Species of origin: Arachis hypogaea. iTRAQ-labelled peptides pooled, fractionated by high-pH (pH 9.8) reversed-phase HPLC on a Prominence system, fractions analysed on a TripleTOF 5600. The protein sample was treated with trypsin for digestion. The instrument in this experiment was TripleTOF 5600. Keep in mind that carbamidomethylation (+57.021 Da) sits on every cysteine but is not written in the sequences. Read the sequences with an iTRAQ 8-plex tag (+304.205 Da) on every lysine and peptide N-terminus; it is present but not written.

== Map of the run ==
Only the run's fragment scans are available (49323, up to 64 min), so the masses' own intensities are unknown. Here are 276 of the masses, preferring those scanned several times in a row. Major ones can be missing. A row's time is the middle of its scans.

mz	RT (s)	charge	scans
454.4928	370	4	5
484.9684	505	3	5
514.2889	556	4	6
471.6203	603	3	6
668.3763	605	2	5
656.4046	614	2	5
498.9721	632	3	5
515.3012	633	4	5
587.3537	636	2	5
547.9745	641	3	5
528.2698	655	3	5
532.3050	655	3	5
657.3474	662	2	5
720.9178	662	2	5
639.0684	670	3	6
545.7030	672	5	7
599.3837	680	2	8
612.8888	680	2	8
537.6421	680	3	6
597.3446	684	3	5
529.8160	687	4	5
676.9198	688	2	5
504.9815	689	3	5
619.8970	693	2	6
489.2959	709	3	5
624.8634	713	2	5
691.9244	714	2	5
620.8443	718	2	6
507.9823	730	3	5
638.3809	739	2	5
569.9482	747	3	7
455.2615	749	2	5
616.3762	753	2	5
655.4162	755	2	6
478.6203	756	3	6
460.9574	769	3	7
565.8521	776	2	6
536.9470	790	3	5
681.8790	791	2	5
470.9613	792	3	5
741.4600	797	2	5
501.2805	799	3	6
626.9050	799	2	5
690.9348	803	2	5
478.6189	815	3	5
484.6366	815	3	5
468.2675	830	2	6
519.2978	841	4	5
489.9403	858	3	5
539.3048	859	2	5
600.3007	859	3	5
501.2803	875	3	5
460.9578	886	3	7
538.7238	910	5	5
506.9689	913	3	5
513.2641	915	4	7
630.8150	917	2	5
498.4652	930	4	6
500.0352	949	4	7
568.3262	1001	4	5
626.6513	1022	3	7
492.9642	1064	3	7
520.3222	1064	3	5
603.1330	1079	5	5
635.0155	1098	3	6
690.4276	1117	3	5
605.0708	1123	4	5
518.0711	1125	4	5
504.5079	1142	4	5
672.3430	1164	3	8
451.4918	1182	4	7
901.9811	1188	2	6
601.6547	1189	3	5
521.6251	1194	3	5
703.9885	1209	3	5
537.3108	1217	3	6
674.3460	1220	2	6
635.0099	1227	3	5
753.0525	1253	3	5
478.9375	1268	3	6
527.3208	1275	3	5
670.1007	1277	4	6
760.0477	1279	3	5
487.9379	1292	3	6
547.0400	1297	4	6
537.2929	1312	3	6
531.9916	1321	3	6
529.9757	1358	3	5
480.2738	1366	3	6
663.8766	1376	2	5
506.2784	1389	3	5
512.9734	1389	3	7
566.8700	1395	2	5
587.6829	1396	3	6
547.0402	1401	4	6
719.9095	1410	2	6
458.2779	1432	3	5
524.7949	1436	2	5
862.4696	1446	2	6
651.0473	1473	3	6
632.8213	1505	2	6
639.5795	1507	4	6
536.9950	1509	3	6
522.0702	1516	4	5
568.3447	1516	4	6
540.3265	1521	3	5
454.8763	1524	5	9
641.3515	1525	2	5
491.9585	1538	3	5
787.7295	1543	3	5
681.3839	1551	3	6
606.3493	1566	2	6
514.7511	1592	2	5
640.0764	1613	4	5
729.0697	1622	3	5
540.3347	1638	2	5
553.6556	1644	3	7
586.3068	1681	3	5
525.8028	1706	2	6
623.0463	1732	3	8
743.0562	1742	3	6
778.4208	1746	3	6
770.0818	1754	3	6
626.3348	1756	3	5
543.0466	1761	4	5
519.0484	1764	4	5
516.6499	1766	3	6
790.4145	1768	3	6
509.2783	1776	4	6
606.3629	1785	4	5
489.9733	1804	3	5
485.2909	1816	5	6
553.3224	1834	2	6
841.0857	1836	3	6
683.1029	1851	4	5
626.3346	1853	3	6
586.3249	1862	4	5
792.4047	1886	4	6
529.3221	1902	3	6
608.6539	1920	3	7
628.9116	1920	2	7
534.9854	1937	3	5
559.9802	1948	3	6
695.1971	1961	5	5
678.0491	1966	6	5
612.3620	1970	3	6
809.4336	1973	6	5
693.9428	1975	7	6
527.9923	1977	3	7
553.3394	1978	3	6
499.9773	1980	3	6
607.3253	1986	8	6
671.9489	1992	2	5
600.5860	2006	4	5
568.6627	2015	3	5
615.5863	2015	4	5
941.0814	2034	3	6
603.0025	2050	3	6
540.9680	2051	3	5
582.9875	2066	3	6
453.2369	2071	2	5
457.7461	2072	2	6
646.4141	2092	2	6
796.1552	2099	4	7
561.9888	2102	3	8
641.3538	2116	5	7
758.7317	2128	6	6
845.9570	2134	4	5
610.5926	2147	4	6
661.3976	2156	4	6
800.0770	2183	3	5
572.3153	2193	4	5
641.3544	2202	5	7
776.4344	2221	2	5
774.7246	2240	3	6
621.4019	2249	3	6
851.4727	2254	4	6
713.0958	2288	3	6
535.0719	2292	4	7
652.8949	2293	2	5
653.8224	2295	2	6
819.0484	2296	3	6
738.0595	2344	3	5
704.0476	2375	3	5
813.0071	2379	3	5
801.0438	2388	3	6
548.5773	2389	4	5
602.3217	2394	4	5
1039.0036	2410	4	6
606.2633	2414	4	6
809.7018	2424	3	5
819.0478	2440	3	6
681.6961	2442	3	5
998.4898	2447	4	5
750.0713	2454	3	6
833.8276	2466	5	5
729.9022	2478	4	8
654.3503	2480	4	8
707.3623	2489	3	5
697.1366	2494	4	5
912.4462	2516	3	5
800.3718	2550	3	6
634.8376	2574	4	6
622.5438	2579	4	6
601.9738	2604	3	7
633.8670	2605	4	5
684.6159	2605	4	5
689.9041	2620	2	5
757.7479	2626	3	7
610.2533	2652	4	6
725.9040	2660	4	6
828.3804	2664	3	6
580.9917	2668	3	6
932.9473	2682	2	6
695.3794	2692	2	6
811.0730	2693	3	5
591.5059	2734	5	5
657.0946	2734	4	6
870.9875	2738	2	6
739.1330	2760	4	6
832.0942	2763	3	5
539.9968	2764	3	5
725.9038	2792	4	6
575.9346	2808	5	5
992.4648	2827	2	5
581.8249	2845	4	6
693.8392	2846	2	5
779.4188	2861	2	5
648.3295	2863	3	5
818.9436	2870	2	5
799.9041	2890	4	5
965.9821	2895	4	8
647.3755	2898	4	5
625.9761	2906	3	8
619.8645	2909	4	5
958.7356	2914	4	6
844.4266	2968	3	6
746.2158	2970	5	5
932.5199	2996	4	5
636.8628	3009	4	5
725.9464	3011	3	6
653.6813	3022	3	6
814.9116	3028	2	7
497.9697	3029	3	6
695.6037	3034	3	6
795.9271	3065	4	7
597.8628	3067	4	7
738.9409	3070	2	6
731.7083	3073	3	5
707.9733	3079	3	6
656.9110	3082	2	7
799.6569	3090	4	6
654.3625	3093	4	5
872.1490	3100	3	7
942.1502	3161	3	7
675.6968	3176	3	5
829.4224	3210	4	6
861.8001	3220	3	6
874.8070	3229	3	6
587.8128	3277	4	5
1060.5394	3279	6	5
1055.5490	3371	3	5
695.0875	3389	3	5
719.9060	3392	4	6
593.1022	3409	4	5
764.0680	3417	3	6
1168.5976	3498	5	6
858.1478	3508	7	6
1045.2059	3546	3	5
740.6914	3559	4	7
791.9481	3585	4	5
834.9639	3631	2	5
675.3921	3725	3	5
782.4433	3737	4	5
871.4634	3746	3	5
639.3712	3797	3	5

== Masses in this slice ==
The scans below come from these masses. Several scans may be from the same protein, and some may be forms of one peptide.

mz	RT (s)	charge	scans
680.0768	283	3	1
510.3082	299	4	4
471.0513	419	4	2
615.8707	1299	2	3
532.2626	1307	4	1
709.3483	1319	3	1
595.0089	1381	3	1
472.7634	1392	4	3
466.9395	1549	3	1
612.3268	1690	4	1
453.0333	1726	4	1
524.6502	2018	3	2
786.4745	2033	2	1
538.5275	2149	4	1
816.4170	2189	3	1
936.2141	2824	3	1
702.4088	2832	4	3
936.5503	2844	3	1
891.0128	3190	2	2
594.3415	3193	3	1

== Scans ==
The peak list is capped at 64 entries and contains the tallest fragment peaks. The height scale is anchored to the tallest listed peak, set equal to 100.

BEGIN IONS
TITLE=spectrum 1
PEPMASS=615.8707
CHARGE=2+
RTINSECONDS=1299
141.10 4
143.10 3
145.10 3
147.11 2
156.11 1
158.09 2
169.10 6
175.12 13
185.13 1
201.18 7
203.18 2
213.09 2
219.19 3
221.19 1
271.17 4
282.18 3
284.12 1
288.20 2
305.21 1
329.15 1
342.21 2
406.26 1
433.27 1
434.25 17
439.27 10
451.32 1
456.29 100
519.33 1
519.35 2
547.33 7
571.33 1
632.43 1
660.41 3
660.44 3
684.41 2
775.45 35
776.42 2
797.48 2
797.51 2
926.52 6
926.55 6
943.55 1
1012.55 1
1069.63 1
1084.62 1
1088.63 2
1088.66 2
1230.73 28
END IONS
Assignment: ELLDPAIR
Estimated probability: 0.99
From: NAD-dependent epimerase/dehydratase domain-containing protein (Ahy_B07g087064, A0A444YB57)
Peak annotations:
175.12: y1
288.20: y2
456.29: y4
571.33: y5
684.41: y6
797.48: y7
434.25: b1
547.33: b2
775.45: b4
943.55: b6
158.09: y1-NH3
271.17: y2-NH3
342.21: y3-NH3
439.27: y4-NH3
406.26: a1
519.35: a2
632.43: a3
1230.73: precursor
169.10: int(PA)
185.13: int(AI)
213.09: int(DP)
282.18: int(PAI)
284.12: int(DPA)

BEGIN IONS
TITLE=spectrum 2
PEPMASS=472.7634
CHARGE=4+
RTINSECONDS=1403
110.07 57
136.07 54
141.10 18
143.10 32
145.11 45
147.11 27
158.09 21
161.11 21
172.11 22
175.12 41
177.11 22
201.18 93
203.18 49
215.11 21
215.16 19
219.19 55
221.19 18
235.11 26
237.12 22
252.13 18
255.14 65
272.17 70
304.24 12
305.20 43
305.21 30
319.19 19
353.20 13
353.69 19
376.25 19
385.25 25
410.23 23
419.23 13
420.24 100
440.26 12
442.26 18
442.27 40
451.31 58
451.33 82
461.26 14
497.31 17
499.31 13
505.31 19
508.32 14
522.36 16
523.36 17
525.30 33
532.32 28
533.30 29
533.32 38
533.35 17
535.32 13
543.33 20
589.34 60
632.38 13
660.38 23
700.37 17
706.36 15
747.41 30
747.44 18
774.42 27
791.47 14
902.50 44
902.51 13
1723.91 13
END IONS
Assignment: HTYITPPGQGFLPR
Estimated probability: 0.99
From: N(6)-L-threonylcarbamoyladenine synthase (Ahy_A03g014794, A0A445DYX2)
Peak annotations:
175.12: y1
272.17: y2
385.25: y3
532.32: y4
589.34: y5
774.42: y7
442.27: b1
543.33: b2
353.69: b3^2+
410.23: b4^2+
158.09: y1-NH3
255.14: y2-NH3
700.37: y6-NH3
525.30: b2-H2O
902.50: b5-H2O
252.13: int(PPG)
110.07: Imm-H
136.07: Imm-Y
305.21: cleaved tag

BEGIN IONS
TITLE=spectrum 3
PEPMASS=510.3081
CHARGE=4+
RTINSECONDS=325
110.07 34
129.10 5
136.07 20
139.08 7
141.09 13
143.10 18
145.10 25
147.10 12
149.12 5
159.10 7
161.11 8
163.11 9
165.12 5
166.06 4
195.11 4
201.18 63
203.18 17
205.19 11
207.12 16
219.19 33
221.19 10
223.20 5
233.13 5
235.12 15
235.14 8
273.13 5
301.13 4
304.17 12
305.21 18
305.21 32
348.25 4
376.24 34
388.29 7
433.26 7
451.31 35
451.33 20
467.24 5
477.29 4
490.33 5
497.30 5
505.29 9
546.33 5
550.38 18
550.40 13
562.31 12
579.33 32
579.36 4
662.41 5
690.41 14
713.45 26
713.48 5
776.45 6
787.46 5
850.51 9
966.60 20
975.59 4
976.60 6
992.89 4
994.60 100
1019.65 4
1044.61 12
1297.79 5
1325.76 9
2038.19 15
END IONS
Assignment: AEGKPPHYVK
Estimated probability: 0.99
From: Co-chaperone protein p23 (Ahy_A06g027034, A0A445CMF2)
Peak annotations:
451.31: y1
550.38: y2
713.45: y3
850.51: y4
1044.61: y6
376.24: b1
505.29: b2
562.31: b3
994.60: b4
546.33: b5^2+
1325.76: b7
976.60: b4-H2O
348.25: a1
477.29: a2
966.60: a4
2038.19: precursor
110.07: Imm-H
136.07: Imm-Y
305.21: cleaved tag

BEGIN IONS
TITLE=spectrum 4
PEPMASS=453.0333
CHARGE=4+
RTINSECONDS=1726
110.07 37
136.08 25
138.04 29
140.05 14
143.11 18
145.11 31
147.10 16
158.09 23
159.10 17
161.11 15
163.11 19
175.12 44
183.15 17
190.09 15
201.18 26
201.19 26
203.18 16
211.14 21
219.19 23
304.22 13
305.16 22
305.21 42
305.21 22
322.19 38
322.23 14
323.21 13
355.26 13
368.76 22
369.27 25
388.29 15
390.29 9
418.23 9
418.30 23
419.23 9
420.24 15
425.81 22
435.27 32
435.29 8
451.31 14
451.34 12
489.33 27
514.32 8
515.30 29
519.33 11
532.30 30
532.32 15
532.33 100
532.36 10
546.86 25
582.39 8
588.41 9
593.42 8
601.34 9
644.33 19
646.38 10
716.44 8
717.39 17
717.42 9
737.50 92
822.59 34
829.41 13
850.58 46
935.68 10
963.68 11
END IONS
Assignment: KLIEANPLFR
Estimated probability: 0.99
From: CTLH domain-containing protein (Ahy_A09g046666, A0A445BQL9)
Peak annotations:
175.12: y1
322.19: y2
435.27: y3
532.33: y4
646.38: y5
717.39: y6
737.50: b1
850.58: b2
963.68: b3
546.86: b4^2+
582.39: b5^2+
158.09: y1-NH3
305.16: y2-NH3
515.30: y4-NH3
829.41: y7-NH3
822.59: a2
935.68: a3
183.15: int(PL-CO)
211.14: int(PL)
305.21: cleaved tag

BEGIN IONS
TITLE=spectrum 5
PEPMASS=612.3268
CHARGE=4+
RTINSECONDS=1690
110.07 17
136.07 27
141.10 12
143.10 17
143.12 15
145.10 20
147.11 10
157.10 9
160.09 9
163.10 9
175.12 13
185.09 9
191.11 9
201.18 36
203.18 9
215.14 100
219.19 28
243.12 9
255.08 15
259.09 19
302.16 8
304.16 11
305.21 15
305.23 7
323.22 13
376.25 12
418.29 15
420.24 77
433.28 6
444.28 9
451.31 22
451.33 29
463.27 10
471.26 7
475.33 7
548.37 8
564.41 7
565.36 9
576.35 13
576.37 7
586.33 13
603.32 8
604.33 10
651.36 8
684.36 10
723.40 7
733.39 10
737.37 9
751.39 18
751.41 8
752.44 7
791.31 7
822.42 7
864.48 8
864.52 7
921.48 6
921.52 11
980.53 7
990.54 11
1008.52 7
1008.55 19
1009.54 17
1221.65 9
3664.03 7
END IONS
Assignment: no reliable match

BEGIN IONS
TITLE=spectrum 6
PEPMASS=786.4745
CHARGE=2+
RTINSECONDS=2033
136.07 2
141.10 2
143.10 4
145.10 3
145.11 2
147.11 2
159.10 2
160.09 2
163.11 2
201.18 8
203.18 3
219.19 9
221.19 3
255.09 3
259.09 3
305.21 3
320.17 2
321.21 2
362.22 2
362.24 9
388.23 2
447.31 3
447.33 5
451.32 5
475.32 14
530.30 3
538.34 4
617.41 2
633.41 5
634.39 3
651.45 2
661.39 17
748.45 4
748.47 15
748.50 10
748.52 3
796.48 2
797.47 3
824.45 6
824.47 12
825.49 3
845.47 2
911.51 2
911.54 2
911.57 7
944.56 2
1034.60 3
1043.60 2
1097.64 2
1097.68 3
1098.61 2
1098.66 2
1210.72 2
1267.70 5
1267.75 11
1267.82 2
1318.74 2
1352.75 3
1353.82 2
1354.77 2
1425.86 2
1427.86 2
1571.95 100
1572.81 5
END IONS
Assignment: GLWYPLSK
Estimated probability: 0.99
From: NAD-dependent epimerase/dehydratase domain-containing protein (Ahy_B07g087064, A0A444YB57)
Peak annotations:
451.32: y1
538.34: y2
651.45: y3
748.50: y4
911.54: y5
1097.64: y6
1210.72: y7
475.32: b2
661.39: b3
824.47: b4
1034.60: b6
447.33: a2
633.41: a3
1571.95: precursor
136.07: Imm-Y

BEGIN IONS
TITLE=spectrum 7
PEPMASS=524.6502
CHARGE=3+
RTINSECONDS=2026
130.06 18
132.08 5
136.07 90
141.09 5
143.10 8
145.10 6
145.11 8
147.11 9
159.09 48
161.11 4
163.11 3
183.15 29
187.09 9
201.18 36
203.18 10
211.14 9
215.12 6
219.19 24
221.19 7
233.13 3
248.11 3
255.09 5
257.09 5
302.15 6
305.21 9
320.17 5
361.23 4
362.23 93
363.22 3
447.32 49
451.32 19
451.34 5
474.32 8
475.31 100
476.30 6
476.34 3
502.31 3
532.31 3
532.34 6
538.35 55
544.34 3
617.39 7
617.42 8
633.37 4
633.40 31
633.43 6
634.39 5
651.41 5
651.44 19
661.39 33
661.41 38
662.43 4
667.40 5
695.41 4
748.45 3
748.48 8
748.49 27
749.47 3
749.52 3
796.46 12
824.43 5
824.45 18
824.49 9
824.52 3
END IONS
The same neutral mass as scan 6, in a different charge state and at about the same time. The peaks in common include that scan's b2, b3, b4, y1, y2, y3 and y4.
Assignment: GLWYPLSK
Estimated probability: 0.99
From: NAD-dependent epimerase/dehydratase domain-containing protein (Ahy_B07g087064, A0A444YB57)
Peak annotations:
451.32: y1
538.35: y2
651.44: y3
748.49: y4
362.23: b1
475.31: b2
661.41: b3
824.45: b4
633.43: y3-H2O
447.32: a2
633.40: a3
796.46: a4
183.15: int(PL-CO)
211.14: int(PL)
136.07: Imm-Y
159.09: Imm-W

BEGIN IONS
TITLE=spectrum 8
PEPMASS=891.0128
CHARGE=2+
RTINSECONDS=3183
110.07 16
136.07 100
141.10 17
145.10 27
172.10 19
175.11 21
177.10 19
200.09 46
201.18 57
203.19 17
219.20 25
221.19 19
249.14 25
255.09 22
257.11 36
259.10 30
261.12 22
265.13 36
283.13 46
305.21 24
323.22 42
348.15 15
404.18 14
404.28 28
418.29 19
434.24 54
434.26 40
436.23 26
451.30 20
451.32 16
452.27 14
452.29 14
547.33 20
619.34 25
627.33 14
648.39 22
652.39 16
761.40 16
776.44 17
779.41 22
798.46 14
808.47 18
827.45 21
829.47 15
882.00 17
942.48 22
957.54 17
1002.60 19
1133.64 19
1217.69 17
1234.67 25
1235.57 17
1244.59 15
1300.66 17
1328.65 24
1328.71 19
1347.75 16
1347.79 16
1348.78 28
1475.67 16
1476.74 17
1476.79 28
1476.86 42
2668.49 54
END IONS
Assignment: EITQLLTLENFR
Estimated probability: 0.99
From: CTLH domain-containing protein (Ahy_A09g046666, A0A445BQL9)
Peak annotations:
436.23: y3
779.41: y6
1133.64: y9
1234.67: y10
1347.75: y11
434.26: b1
547.33: b2
648.39: b3
776.44: b4
1002.60: b6
761.40: y6-H2O
882.00: precursor-H2O^2+

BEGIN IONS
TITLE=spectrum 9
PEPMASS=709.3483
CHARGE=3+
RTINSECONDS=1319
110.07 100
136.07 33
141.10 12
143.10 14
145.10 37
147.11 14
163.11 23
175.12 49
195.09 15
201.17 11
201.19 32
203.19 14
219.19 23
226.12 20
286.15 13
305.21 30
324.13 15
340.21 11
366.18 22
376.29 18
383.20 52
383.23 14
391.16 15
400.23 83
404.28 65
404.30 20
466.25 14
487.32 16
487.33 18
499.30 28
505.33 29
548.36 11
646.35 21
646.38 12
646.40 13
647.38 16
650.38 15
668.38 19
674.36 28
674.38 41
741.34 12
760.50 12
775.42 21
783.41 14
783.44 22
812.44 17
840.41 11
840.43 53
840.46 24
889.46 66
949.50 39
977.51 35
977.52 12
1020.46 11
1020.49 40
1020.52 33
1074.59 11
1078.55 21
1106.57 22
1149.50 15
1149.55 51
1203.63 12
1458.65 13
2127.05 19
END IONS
Assignment: VTYN[Deamidated]GHEMNEFVPQR
Estimated probability: 0.99
From: ABC transporter domain-containing protein (Ahy_A06g027807, A0A445CPV2)
Peak annotations:
175.12: y1
400.23: y3
499.30: y4
646.38: y5
775.42: y6
889.46: y7
1020.49: y8
1149.55: y9
1458.65: y12
404.28: b1
505.33: b2
668.38: b3
783.41: b4
840.43: b5
977.51: b6
286.15: y2-NH3
383.20: y3-NH3
487.32: b2-H2O
650.38: b3-H2O
376.29: a1
812.44: a5
949.50: a6
195.09: int(GH)
110.07: Imm-H
136.07: Imm-Y

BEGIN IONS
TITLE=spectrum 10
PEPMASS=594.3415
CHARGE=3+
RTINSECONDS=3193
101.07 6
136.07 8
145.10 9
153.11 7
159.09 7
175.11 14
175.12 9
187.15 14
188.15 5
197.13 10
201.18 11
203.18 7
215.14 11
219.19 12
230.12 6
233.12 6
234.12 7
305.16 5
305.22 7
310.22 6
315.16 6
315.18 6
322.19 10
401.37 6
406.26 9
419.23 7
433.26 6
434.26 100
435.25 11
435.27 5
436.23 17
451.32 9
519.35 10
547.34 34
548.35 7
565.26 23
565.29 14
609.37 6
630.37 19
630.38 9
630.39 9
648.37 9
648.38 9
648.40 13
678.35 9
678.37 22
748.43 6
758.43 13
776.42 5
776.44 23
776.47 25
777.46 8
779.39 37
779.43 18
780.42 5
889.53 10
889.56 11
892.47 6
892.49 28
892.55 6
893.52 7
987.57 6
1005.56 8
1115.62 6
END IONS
The same neutral mass as scan 8, at another charge and at about the same time. Recurring here: scan 8's b1, b2, b3, b4, y3 and y6.
Assignment: EITQLLTLENFR
Estimated probability: 0.99
From: CTLH domain-containing protein (Ahy_A09g046666, A0A445BQL9)
Peak annotations:
322.19: y2
436.23: y3
565.26: y4
678.35: y5
779.39: y6
892.49: y7
1005.56: y8
434.26: b1
547.34: b2
648.38: b3
776.44: b4
889.53: b5
305.16: y2-NH3
987.57: y8-H2O
1115.62: y9-H2O
630.38: b3-H2O
758.43: b4-H2O
406.26: a1
519.35: a2
197.13: int(IT-H2O)
215.14: int(IT)
101.07: Imm-Q

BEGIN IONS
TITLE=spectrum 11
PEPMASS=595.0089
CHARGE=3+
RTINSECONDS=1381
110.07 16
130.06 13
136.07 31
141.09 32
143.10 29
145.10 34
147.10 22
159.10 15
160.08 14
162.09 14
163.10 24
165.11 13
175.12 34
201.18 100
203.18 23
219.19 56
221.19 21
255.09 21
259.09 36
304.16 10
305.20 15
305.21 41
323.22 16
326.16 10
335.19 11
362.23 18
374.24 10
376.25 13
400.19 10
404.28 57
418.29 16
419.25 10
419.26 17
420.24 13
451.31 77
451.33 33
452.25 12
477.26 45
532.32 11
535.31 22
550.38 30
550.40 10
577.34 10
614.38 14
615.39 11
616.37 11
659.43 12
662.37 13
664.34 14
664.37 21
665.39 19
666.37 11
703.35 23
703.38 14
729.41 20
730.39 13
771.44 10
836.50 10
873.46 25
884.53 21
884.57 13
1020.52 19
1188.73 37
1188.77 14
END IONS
Assignment: GDPEIGM[Oxidation]LVVK selected as M+1
Estimated probability: 0.99
From: phosphoribosylformylglycinamidine synthase (Ahy_A08g040231, A0A445BYL8)
Peak annotations:
451.31: y1
550.40: y2
362.23: b1
477.26: b2
703.35: b4
873.46: b6
1020.52: b7
305.21: cleaved tag

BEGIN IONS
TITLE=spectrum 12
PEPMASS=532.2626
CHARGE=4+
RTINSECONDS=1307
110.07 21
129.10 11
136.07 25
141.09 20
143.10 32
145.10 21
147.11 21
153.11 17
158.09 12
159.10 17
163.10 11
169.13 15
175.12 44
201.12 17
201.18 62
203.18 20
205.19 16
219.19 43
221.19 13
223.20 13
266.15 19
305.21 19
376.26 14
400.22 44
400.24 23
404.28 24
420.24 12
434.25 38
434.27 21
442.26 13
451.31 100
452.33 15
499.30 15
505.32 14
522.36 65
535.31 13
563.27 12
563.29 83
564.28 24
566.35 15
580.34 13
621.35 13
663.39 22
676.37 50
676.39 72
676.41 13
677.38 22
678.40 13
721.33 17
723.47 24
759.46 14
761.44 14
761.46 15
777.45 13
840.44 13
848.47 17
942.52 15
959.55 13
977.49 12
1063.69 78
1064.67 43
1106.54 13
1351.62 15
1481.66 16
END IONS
Same neutral mass as scan 9, at another charge and at about the same time. The peaks in common include that scan's b1, b2, b5, b6, y1, y3 and y4.
Assignment: VTYN[Deamidated]GHEMNEFVPQR
Estimated probability: 0.95
From: ABC transporter domain-containing protein (Ahy_A06g027807, A0A445CPV2)
Peak annotations:
175.12: y1
400.22: y3
499.30: y4
404.28: b1
505.32: b2
840.44: b5
977.49: b6
1106.54: b7
1351.62: b9
158.09: y1-NH3
110.07: Imm-H
136.07: Imm-Y

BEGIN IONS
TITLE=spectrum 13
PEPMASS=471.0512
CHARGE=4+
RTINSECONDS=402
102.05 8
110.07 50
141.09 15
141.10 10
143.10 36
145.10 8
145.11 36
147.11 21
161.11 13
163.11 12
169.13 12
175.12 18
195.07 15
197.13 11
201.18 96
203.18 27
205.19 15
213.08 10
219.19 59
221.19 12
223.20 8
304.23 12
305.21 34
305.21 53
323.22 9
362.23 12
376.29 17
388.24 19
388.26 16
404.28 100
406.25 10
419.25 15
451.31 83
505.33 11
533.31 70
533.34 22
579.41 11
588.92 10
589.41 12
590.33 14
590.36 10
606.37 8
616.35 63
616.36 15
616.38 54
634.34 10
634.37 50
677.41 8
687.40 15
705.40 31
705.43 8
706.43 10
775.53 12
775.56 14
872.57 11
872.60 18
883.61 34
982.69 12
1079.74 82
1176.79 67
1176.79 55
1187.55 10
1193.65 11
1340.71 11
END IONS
Assignment: VETAPPVKK
Estimated probability: 0.99
From: RRM domain-containing protein (Ahy_A03g016500, A0A445E3H0)
Peak annotations:
451.31: y1
883.61: y2
982.69: y3
1079.74: y4
1176.79: y5
404.28: b1
634.37: b3
705.40: b4
616.36: b3-H2O
687.40: b4-H2O
376.29: a1
505.33: a2
606.37: a3
677.41: a4
305.21: cleaved tag

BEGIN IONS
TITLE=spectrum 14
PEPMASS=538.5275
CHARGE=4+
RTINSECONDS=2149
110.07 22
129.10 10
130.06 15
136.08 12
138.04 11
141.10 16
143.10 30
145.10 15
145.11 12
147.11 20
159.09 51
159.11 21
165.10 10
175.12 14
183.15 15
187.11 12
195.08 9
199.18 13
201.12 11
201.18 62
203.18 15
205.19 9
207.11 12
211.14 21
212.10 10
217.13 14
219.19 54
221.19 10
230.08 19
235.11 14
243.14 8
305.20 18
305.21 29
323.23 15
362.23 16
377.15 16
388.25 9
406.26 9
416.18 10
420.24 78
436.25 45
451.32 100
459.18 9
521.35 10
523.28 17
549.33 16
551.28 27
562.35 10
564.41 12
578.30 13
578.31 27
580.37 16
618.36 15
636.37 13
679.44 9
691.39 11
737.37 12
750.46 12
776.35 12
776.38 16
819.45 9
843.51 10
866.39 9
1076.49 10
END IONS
Assignment: DMWEETSFQLEK
Estimated probability: 0.99
From: phosphoribosylformylglycinamidine synthase (Ahy_A08g040231, A0A445BYL8)
Peak annotations:
451.32: y1
580.37: y2
420.24: b1
551.28: b2
737.37: b3
866.39: b4
562.35: y2-H2O
523.28: a2
159.09: Imm-W

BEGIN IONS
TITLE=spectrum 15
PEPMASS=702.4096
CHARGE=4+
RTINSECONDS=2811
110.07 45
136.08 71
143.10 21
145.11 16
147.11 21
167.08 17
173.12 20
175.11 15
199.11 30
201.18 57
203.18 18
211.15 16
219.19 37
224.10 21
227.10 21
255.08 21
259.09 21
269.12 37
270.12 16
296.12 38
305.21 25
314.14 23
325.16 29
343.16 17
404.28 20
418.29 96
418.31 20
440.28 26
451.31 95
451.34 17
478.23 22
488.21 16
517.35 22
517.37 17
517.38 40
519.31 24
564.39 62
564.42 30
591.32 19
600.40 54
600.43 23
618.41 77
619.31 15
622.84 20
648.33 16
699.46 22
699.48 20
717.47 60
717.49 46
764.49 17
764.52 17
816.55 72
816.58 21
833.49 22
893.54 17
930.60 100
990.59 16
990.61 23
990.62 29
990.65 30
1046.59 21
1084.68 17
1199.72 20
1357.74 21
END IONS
Assignment: LVTVVNPGNPSGTYIPESLLK
Estimated probability: 0.99
From: Aminotransferase class I/classII large domain-containing protein (Ahy_B09g094760, A0A444XCE4)
Peak annotations:
451.31: y1
564.39: y2
764.52: y4
990.62: y6
418.29: b1
517.37: b2
618.41: b3
717.47: b4
816.55: b5
930.60: b6
1084.68: b8
600.40: b3-H2O
699.48: b4-H2O
269.12: int(NPG)
296.12: int(PES-H2O)
314.14: int(PES)
343.16: int(PSGT)
136.08: Imm-Y

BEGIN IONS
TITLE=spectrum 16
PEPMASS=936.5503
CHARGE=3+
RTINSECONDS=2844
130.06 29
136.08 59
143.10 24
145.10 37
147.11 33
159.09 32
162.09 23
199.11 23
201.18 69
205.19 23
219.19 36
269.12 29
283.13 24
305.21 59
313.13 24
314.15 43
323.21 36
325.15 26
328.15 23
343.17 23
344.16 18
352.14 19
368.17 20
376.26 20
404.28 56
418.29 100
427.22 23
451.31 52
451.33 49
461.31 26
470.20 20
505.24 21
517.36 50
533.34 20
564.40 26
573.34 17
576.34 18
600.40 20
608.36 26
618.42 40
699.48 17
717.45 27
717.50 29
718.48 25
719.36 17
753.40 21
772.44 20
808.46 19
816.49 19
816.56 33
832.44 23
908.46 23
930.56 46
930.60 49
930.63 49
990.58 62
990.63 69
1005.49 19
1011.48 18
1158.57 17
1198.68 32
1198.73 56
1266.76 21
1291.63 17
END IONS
Assignment: LVTVVNPGNPSGTYIPESLLK selected as M+1
Estimated probability: 0.98
From: Aminotransferase class I/classII large domain-containing protein (Ahy_B09g094760, A0A444XCE4)
Peak annotations:
451.31: y1
564.40: y2
990.63: y6
1266.76: y8
418.29: b1
517.36: b2
618.42: b3
816.56: b5
930.60: b6
1198.73: b9
600.40: b3-H2O
699.48: b4-H2O
269.12: int(NPG)
136.08: Imm-Y

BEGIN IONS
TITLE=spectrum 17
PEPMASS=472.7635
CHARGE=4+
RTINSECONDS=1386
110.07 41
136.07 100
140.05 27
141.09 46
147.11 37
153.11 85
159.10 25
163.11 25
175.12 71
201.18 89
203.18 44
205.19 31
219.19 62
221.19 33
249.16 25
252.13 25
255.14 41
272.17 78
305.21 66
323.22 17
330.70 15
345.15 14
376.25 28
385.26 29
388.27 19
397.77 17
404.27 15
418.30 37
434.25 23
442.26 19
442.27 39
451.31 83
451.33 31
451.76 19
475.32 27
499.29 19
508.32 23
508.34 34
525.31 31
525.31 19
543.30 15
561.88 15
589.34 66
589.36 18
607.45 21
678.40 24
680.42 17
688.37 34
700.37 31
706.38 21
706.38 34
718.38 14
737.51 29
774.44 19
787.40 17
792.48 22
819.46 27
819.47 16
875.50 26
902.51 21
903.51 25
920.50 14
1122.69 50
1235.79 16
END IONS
The same precursor as scan 2 and at about the same time. Recurring here: that scan's b1, y1 and y5.
Assignment: HTYITPPGQGFLPR
Estimated probability: 0.99
From: N(6)-L-threonylcarbamoyladenine synthase (Ahy_A03g014794, A0A445DYX2)
Peak annotations:
175.12: y1
385.26: y3
589.34: y5
442.27: b1
272.17: b2^2+
706.38: b3
819.47: b4
920.50: b5
255.14: y2-NH3
700.37: y6-NH3
525.31: b2-H2O
688.37: b3-H2O
902.51: b5-H2O
451.76: b5-H2O^2+
678.40: a3
110.07: Imm-H
136.07: Imm-Y
305.21: cleaved tag

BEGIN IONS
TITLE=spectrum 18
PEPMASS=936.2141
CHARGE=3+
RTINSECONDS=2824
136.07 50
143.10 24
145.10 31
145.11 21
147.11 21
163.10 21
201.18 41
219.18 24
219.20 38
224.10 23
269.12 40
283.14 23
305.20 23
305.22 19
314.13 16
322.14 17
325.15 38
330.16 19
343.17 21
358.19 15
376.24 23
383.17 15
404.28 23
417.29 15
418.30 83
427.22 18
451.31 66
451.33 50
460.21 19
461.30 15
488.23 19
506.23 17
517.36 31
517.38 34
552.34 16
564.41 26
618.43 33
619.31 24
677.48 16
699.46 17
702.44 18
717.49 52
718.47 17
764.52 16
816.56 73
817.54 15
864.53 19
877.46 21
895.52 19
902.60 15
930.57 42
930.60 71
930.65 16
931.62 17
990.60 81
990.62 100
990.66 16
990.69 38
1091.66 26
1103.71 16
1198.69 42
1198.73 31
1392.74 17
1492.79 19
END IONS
Same neutral mass as scan 15, in a different charge state and at about the same time. Recurring here: scan 15's b1, b2, b3, b5, b6, y1, y4 and y6.
Assignment: LVTVVNPGNPSGTYIPESLLK
Estimated probability: 0.99
From: Aminotransferase class I/classII large domain-containing protein (Ahy_B09g094760, A0A444XCE4)
Peak annotations:
451.31: y1
564.41: y2
677.48: y3
764.52: y4
990.62: y6
1103.71: y7
552.34: y7^2+
418.30: b1
517.36: b2
618.43: b3
717.49: b4
816.56: b5
930.60: b6
1198.73: b9
699.46: b4-H2O
902.60: a6
383.17: int(NPGN)
427.22: int(IPES)
506.23: int(PSGTY)
619.31: int(PSGTYI)
136.07: Imm-Y

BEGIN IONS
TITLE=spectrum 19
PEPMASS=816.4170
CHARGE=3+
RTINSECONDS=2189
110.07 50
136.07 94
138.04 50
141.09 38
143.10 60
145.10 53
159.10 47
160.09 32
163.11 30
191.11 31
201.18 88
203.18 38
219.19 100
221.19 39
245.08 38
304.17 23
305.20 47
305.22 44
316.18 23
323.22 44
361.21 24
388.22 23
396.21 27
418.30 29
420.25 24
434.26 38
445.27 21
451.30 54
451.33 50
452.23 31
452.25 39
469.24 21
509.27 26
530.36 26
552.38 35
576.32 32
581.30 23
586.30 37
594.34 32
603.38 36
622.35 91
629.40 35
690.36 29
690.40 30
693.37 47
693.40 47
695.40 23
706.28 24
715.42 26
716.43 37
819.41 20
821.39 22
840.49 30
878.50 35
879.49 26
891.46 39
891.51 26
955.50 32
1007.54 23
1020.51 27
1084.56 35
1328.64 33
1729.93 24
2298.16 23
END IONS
Assignment: M[Oxidation]GLAFDEQDLEYYTK
Estimated probability: 0.99
From: phosphoribosylformylglycinamidine synthase (Ahy_A08g040231, A0A445BYL8)
Peak annotations:
451.33: y1
552.38: y2
715.42: y3
878.50: y4
1007.54: y5
452.25: b1
509.27: b2
622.35: b3
693.40: b4
955.50: b6
1084.56: b7
629.40: b4-CH4SO
136.07: Imm-Y
305.22: cleaved tag

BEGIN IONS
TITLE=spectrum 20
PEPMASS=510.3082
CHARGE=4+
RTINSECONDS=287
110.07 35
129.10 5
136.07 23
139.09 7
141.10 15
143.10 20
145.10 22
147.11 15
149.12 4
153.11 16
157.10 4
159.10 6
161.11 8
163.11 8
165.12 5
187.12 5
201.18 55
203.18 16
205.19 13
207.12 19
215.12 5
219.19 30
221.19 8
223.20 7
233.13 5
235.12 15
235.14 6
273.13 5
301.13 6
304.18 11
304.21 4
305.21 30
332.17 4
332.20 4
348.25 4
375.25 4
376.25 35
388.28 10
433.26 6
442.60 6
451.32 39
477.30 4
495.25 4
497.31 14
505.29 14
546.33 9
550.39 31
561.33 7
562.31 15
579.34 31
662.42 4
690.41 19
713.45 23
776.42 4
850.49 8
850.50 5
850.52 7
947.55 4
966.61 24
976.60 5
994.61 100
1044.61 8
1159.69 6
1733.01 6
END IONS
Same precursor as scan 3. Shared peaks include scan 3's b3, b4, b5^2+, y1, y2, y3, y4 and y6.
Assignment: AEGKPPHYVK
Estimated probability: 0.99
From: Co-chaperone protein p23 (Ahy_A06g027034, A0A445CMF2)
Peak annotations:
451.32: y1
550.39: y2
713.45: y3
850.50: y4
947.55: y5
1044.61: y6
376.25: b1
505.29: b2
562.31: b3
994.61: b4
546.33: b5^2+
442.60: b7^3+
976.60: b4-H2O
348.25: a1
477.30: a2
966.61: a4
207.12: int(PH-CO)
235.12: int(PH)
273.13: int(HY-CO)
301.13: int(HY)
332.17: int(PPH)
110.07: Imm-H
136.07: Imm-Y
305.21: cleaved tag

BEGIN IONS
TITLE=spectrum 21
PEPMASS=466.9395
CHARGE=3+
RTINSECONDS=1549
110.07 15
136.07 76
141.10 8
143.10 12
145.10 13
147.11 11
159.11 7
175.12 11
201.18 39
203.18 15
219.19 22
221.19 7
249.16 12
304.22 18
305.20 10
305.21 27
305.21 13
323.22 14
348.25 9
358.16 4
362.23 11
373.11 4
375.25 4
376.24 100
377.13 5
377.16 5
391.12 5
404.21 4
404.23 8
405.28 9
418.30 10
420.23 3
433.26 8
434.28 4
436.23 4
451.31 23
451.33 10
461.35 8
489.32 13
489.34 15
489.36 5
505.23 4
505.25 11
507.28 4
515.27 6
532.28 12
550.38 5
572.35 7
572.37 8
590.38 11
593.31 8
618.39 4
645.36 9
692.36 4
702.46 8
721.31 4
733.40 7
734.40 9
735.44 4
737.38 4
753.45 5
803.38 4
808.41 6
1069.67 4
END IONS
Assignment: AITYLQSAAR selected as M+1
Estimated probability: 0.99
From: AAA+ ATPase domain-containing protein (Ahy_A07g033764, A0A445CA11)
Peak annotations:
175.12: y1
404.23: y4
532.28: y5
645.36: y6
376.24: b1
489.34: b2
590.38: b3
753.45: b4
572.37: b3-H2O
735.44: b4-H2O
348.25: a1
136.07: Imm-Y
305.21: cleaved tag

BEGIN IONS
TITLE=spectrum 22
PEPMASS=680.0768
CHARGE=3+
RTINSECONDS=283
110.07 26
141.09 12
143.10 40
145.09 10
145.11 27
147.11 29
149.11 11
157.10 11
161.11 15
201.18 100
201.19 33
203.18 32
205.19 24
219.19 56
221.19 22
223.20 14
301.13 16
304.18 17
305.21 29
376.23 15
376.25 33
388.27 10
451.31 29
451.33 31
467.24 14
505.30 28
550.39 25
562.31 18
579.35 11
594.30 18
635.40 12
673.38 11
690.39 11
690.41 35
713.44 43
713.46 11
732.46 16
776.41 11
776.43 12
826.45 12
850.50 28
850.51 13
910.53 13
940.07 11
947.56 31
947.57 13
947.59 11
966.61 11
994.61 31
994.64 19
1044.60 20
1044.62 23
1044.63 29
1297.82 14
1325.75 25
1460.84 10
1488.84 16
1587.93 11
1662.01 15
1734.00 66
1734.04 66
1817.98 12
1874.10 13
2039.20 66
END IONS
Same neutral mass as scan 20, in a different charge state and at about the same time. Recurring here: that scan's b3, b4, y1, y2, y3, y4, y5 and y6.
Assignment: AEGKPPHYVK
Estimated probability: 0.99
From: Co-chaperone protein p23 (Ahy_A06g027034, A0A445CMF2)
Peak annotations:
451.31: y1
550.39: y2
713.44: y3
850.51: y4
947.56: y5
1044.62: y6
376.25: b1
505.30: b2
562.31: b3
994.61: b4
1325.75: b7
1488.84: b8
1587.93: b9
966.61: a4
110.07: Imm-H
305.21: cleaved tag

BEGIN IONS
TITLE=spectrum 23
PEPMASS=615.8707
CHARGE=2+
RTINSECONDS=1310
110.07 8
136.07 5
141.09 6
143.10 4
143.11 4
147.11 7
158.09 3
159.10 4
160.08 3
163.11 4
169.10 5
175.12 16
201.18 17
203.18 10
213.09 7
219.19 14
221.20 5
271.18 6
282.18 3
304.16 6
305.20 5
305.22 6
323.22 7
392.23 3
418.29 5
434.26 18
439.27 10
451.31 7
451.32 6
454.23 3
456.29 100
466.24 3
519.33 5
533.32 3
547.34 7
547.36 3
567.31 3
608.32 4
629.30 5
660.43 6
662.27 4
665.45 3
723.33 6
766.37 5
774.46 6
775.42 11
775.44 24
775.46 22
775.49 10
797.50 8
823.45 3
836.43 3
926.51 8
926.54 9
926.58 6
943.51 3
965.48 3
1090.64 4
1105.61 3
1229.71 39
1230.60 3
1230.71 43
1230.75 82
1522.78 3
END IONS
Same precursor as scan 1 and at about the same time. Shared peaks include scan 1's b1, b2, b4, y1 and y4.
Assignment: ELLDPAIR
Estimated probability: 0.98
From: NAD-dependent epimerase/dehydratase domain-containing protein (Ahy_B07g087064, A0A444YB57)
Peak annotations:
175.12: y1
456.29: y4
797.50: y7
434.26: b1
547.34: b2
660.43: b3
775.46: b4
271.18: y2-NH3
439.27: y4-NH3
1230.75: precursor
305.22: cleaved tag

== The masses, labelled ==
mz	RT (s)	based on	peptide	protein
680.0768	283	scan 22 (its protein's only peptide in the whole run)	AEGKPPHYVK	Co-chaperone protein p23 (A0A445CMF2) (rests on one peptide)
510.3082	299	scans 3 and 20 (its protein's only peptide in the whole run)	AEGKPPHYVK	Co-chaperone protein p23 (A0A445CMF2) (rests on one peptide)
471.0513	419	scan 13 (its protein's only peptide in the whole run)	VETAPPVKK	RRM domain-containing protein (A0A445E3H0) (rests on one peptide)
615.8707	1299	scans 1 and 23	ELLDPAIR	NAD-dependent epimerase/dehydratase domain-containing protein (A0A444YB57)
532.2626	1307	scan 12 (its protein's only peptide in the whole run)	VTYN[Deamidated]GHEMNEFVPQR	ABC transporter domain-containing protein (A0A445CPV2) (rests on one peptide)
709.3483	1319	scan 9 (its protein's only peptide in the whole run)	VTYN[Deamidated]GHEMNEFVPQR	ABC transporter domain-containing protein (A0A445CPV2) (rests on one peptide)
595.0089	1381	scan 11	GDPEIGM[Oxidation]LVVK selected as M+1	phosphoribosylformylglycinamidine synthase (A0A445BYL8)
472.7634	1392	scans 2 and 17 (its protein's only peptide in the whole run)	HTYITPPGQGFLPR	N(6)-L-threonylcarbamoyladenine synthase (A0A445DYX2) (rests on one peptide)
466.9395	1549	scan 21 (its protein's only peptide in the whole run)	AITYLQSAAR selected as M+1	AAA+ ATPase domain-containing protein (A0A445CA11) (rests on one peptide)
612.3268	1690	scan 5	no label	-
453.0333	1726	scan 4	KLIEANPLFR	CTLH domain-containing protein (A0A445BQL9)
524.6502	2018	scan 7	GLWYPLSK	NAD-dependent epimerase/dehydratase domain-containing protein (A0A444YB57)
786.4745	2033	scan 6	GLWYPLSK	NAD-dependent epimerase/dehydratase domain-containing protein (A0A444YB57)
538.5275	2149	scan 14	DMWEETSFQLEK	phosphoribosylformylglycinamidine synthase (A0A445BYL8)
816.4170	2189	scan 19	M[Oxidation]GLAFDEQDLEYYTK	phosphoribosylformylglycinamidine synthase (A0A445BYL8)
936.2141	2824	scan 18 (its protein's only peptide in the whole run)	LVTVVNPGNPSGTYIPESLLK	Aminotransferase class I/classII large domain-containing protein (A0A444XCE4) (rests on one peptide)
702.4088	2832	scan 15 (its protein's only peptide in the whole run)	LVTVVNPGNPSGTYIPESLLK	Aminotransferase class I/classII large domain-containing protein (A0A444XCE4) (rests on one peptide)
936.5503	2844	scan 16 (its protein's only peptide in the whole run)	LVTVVNPGNPSGTYIPESLLK selected as M+1	Aminotransferase class I/classII large domain-containing protein (A0A444XCE4) (rests on one peptide)
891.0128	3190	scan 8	EITQLLTLENFR	CTLH domain-containing protein (A0A445BQL9)
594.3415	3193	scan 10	EITQLLTLENFR	CTLH domain-containing protein (A0A445BQL9)

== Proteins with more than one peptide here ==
- Scans 1, 6, 7 and 23: 2 peptides of NAD-dependent epimerase/dehydratase domain-containing protein (Ahy_B07g087064, A0A444YB57). These scans cover residues 98-105 and 158-165 of its 322 residues.
- Scans 4, 8 and 10: 2 peptides of CTLH domain-containing protein (Ahy_A09g046666, A0A445BQL9). These scans cover residues 114-125 and 149-158 of its 1138 residues.
- Scans 11, 14 and 19: 3 peptides of phosphoribosylformylglycinamidine synthase (Ahy_A08g040231, A0A445BYL8). These scans cover residues 316-330, 567-577 and 1125-1136 of its 1448 residues.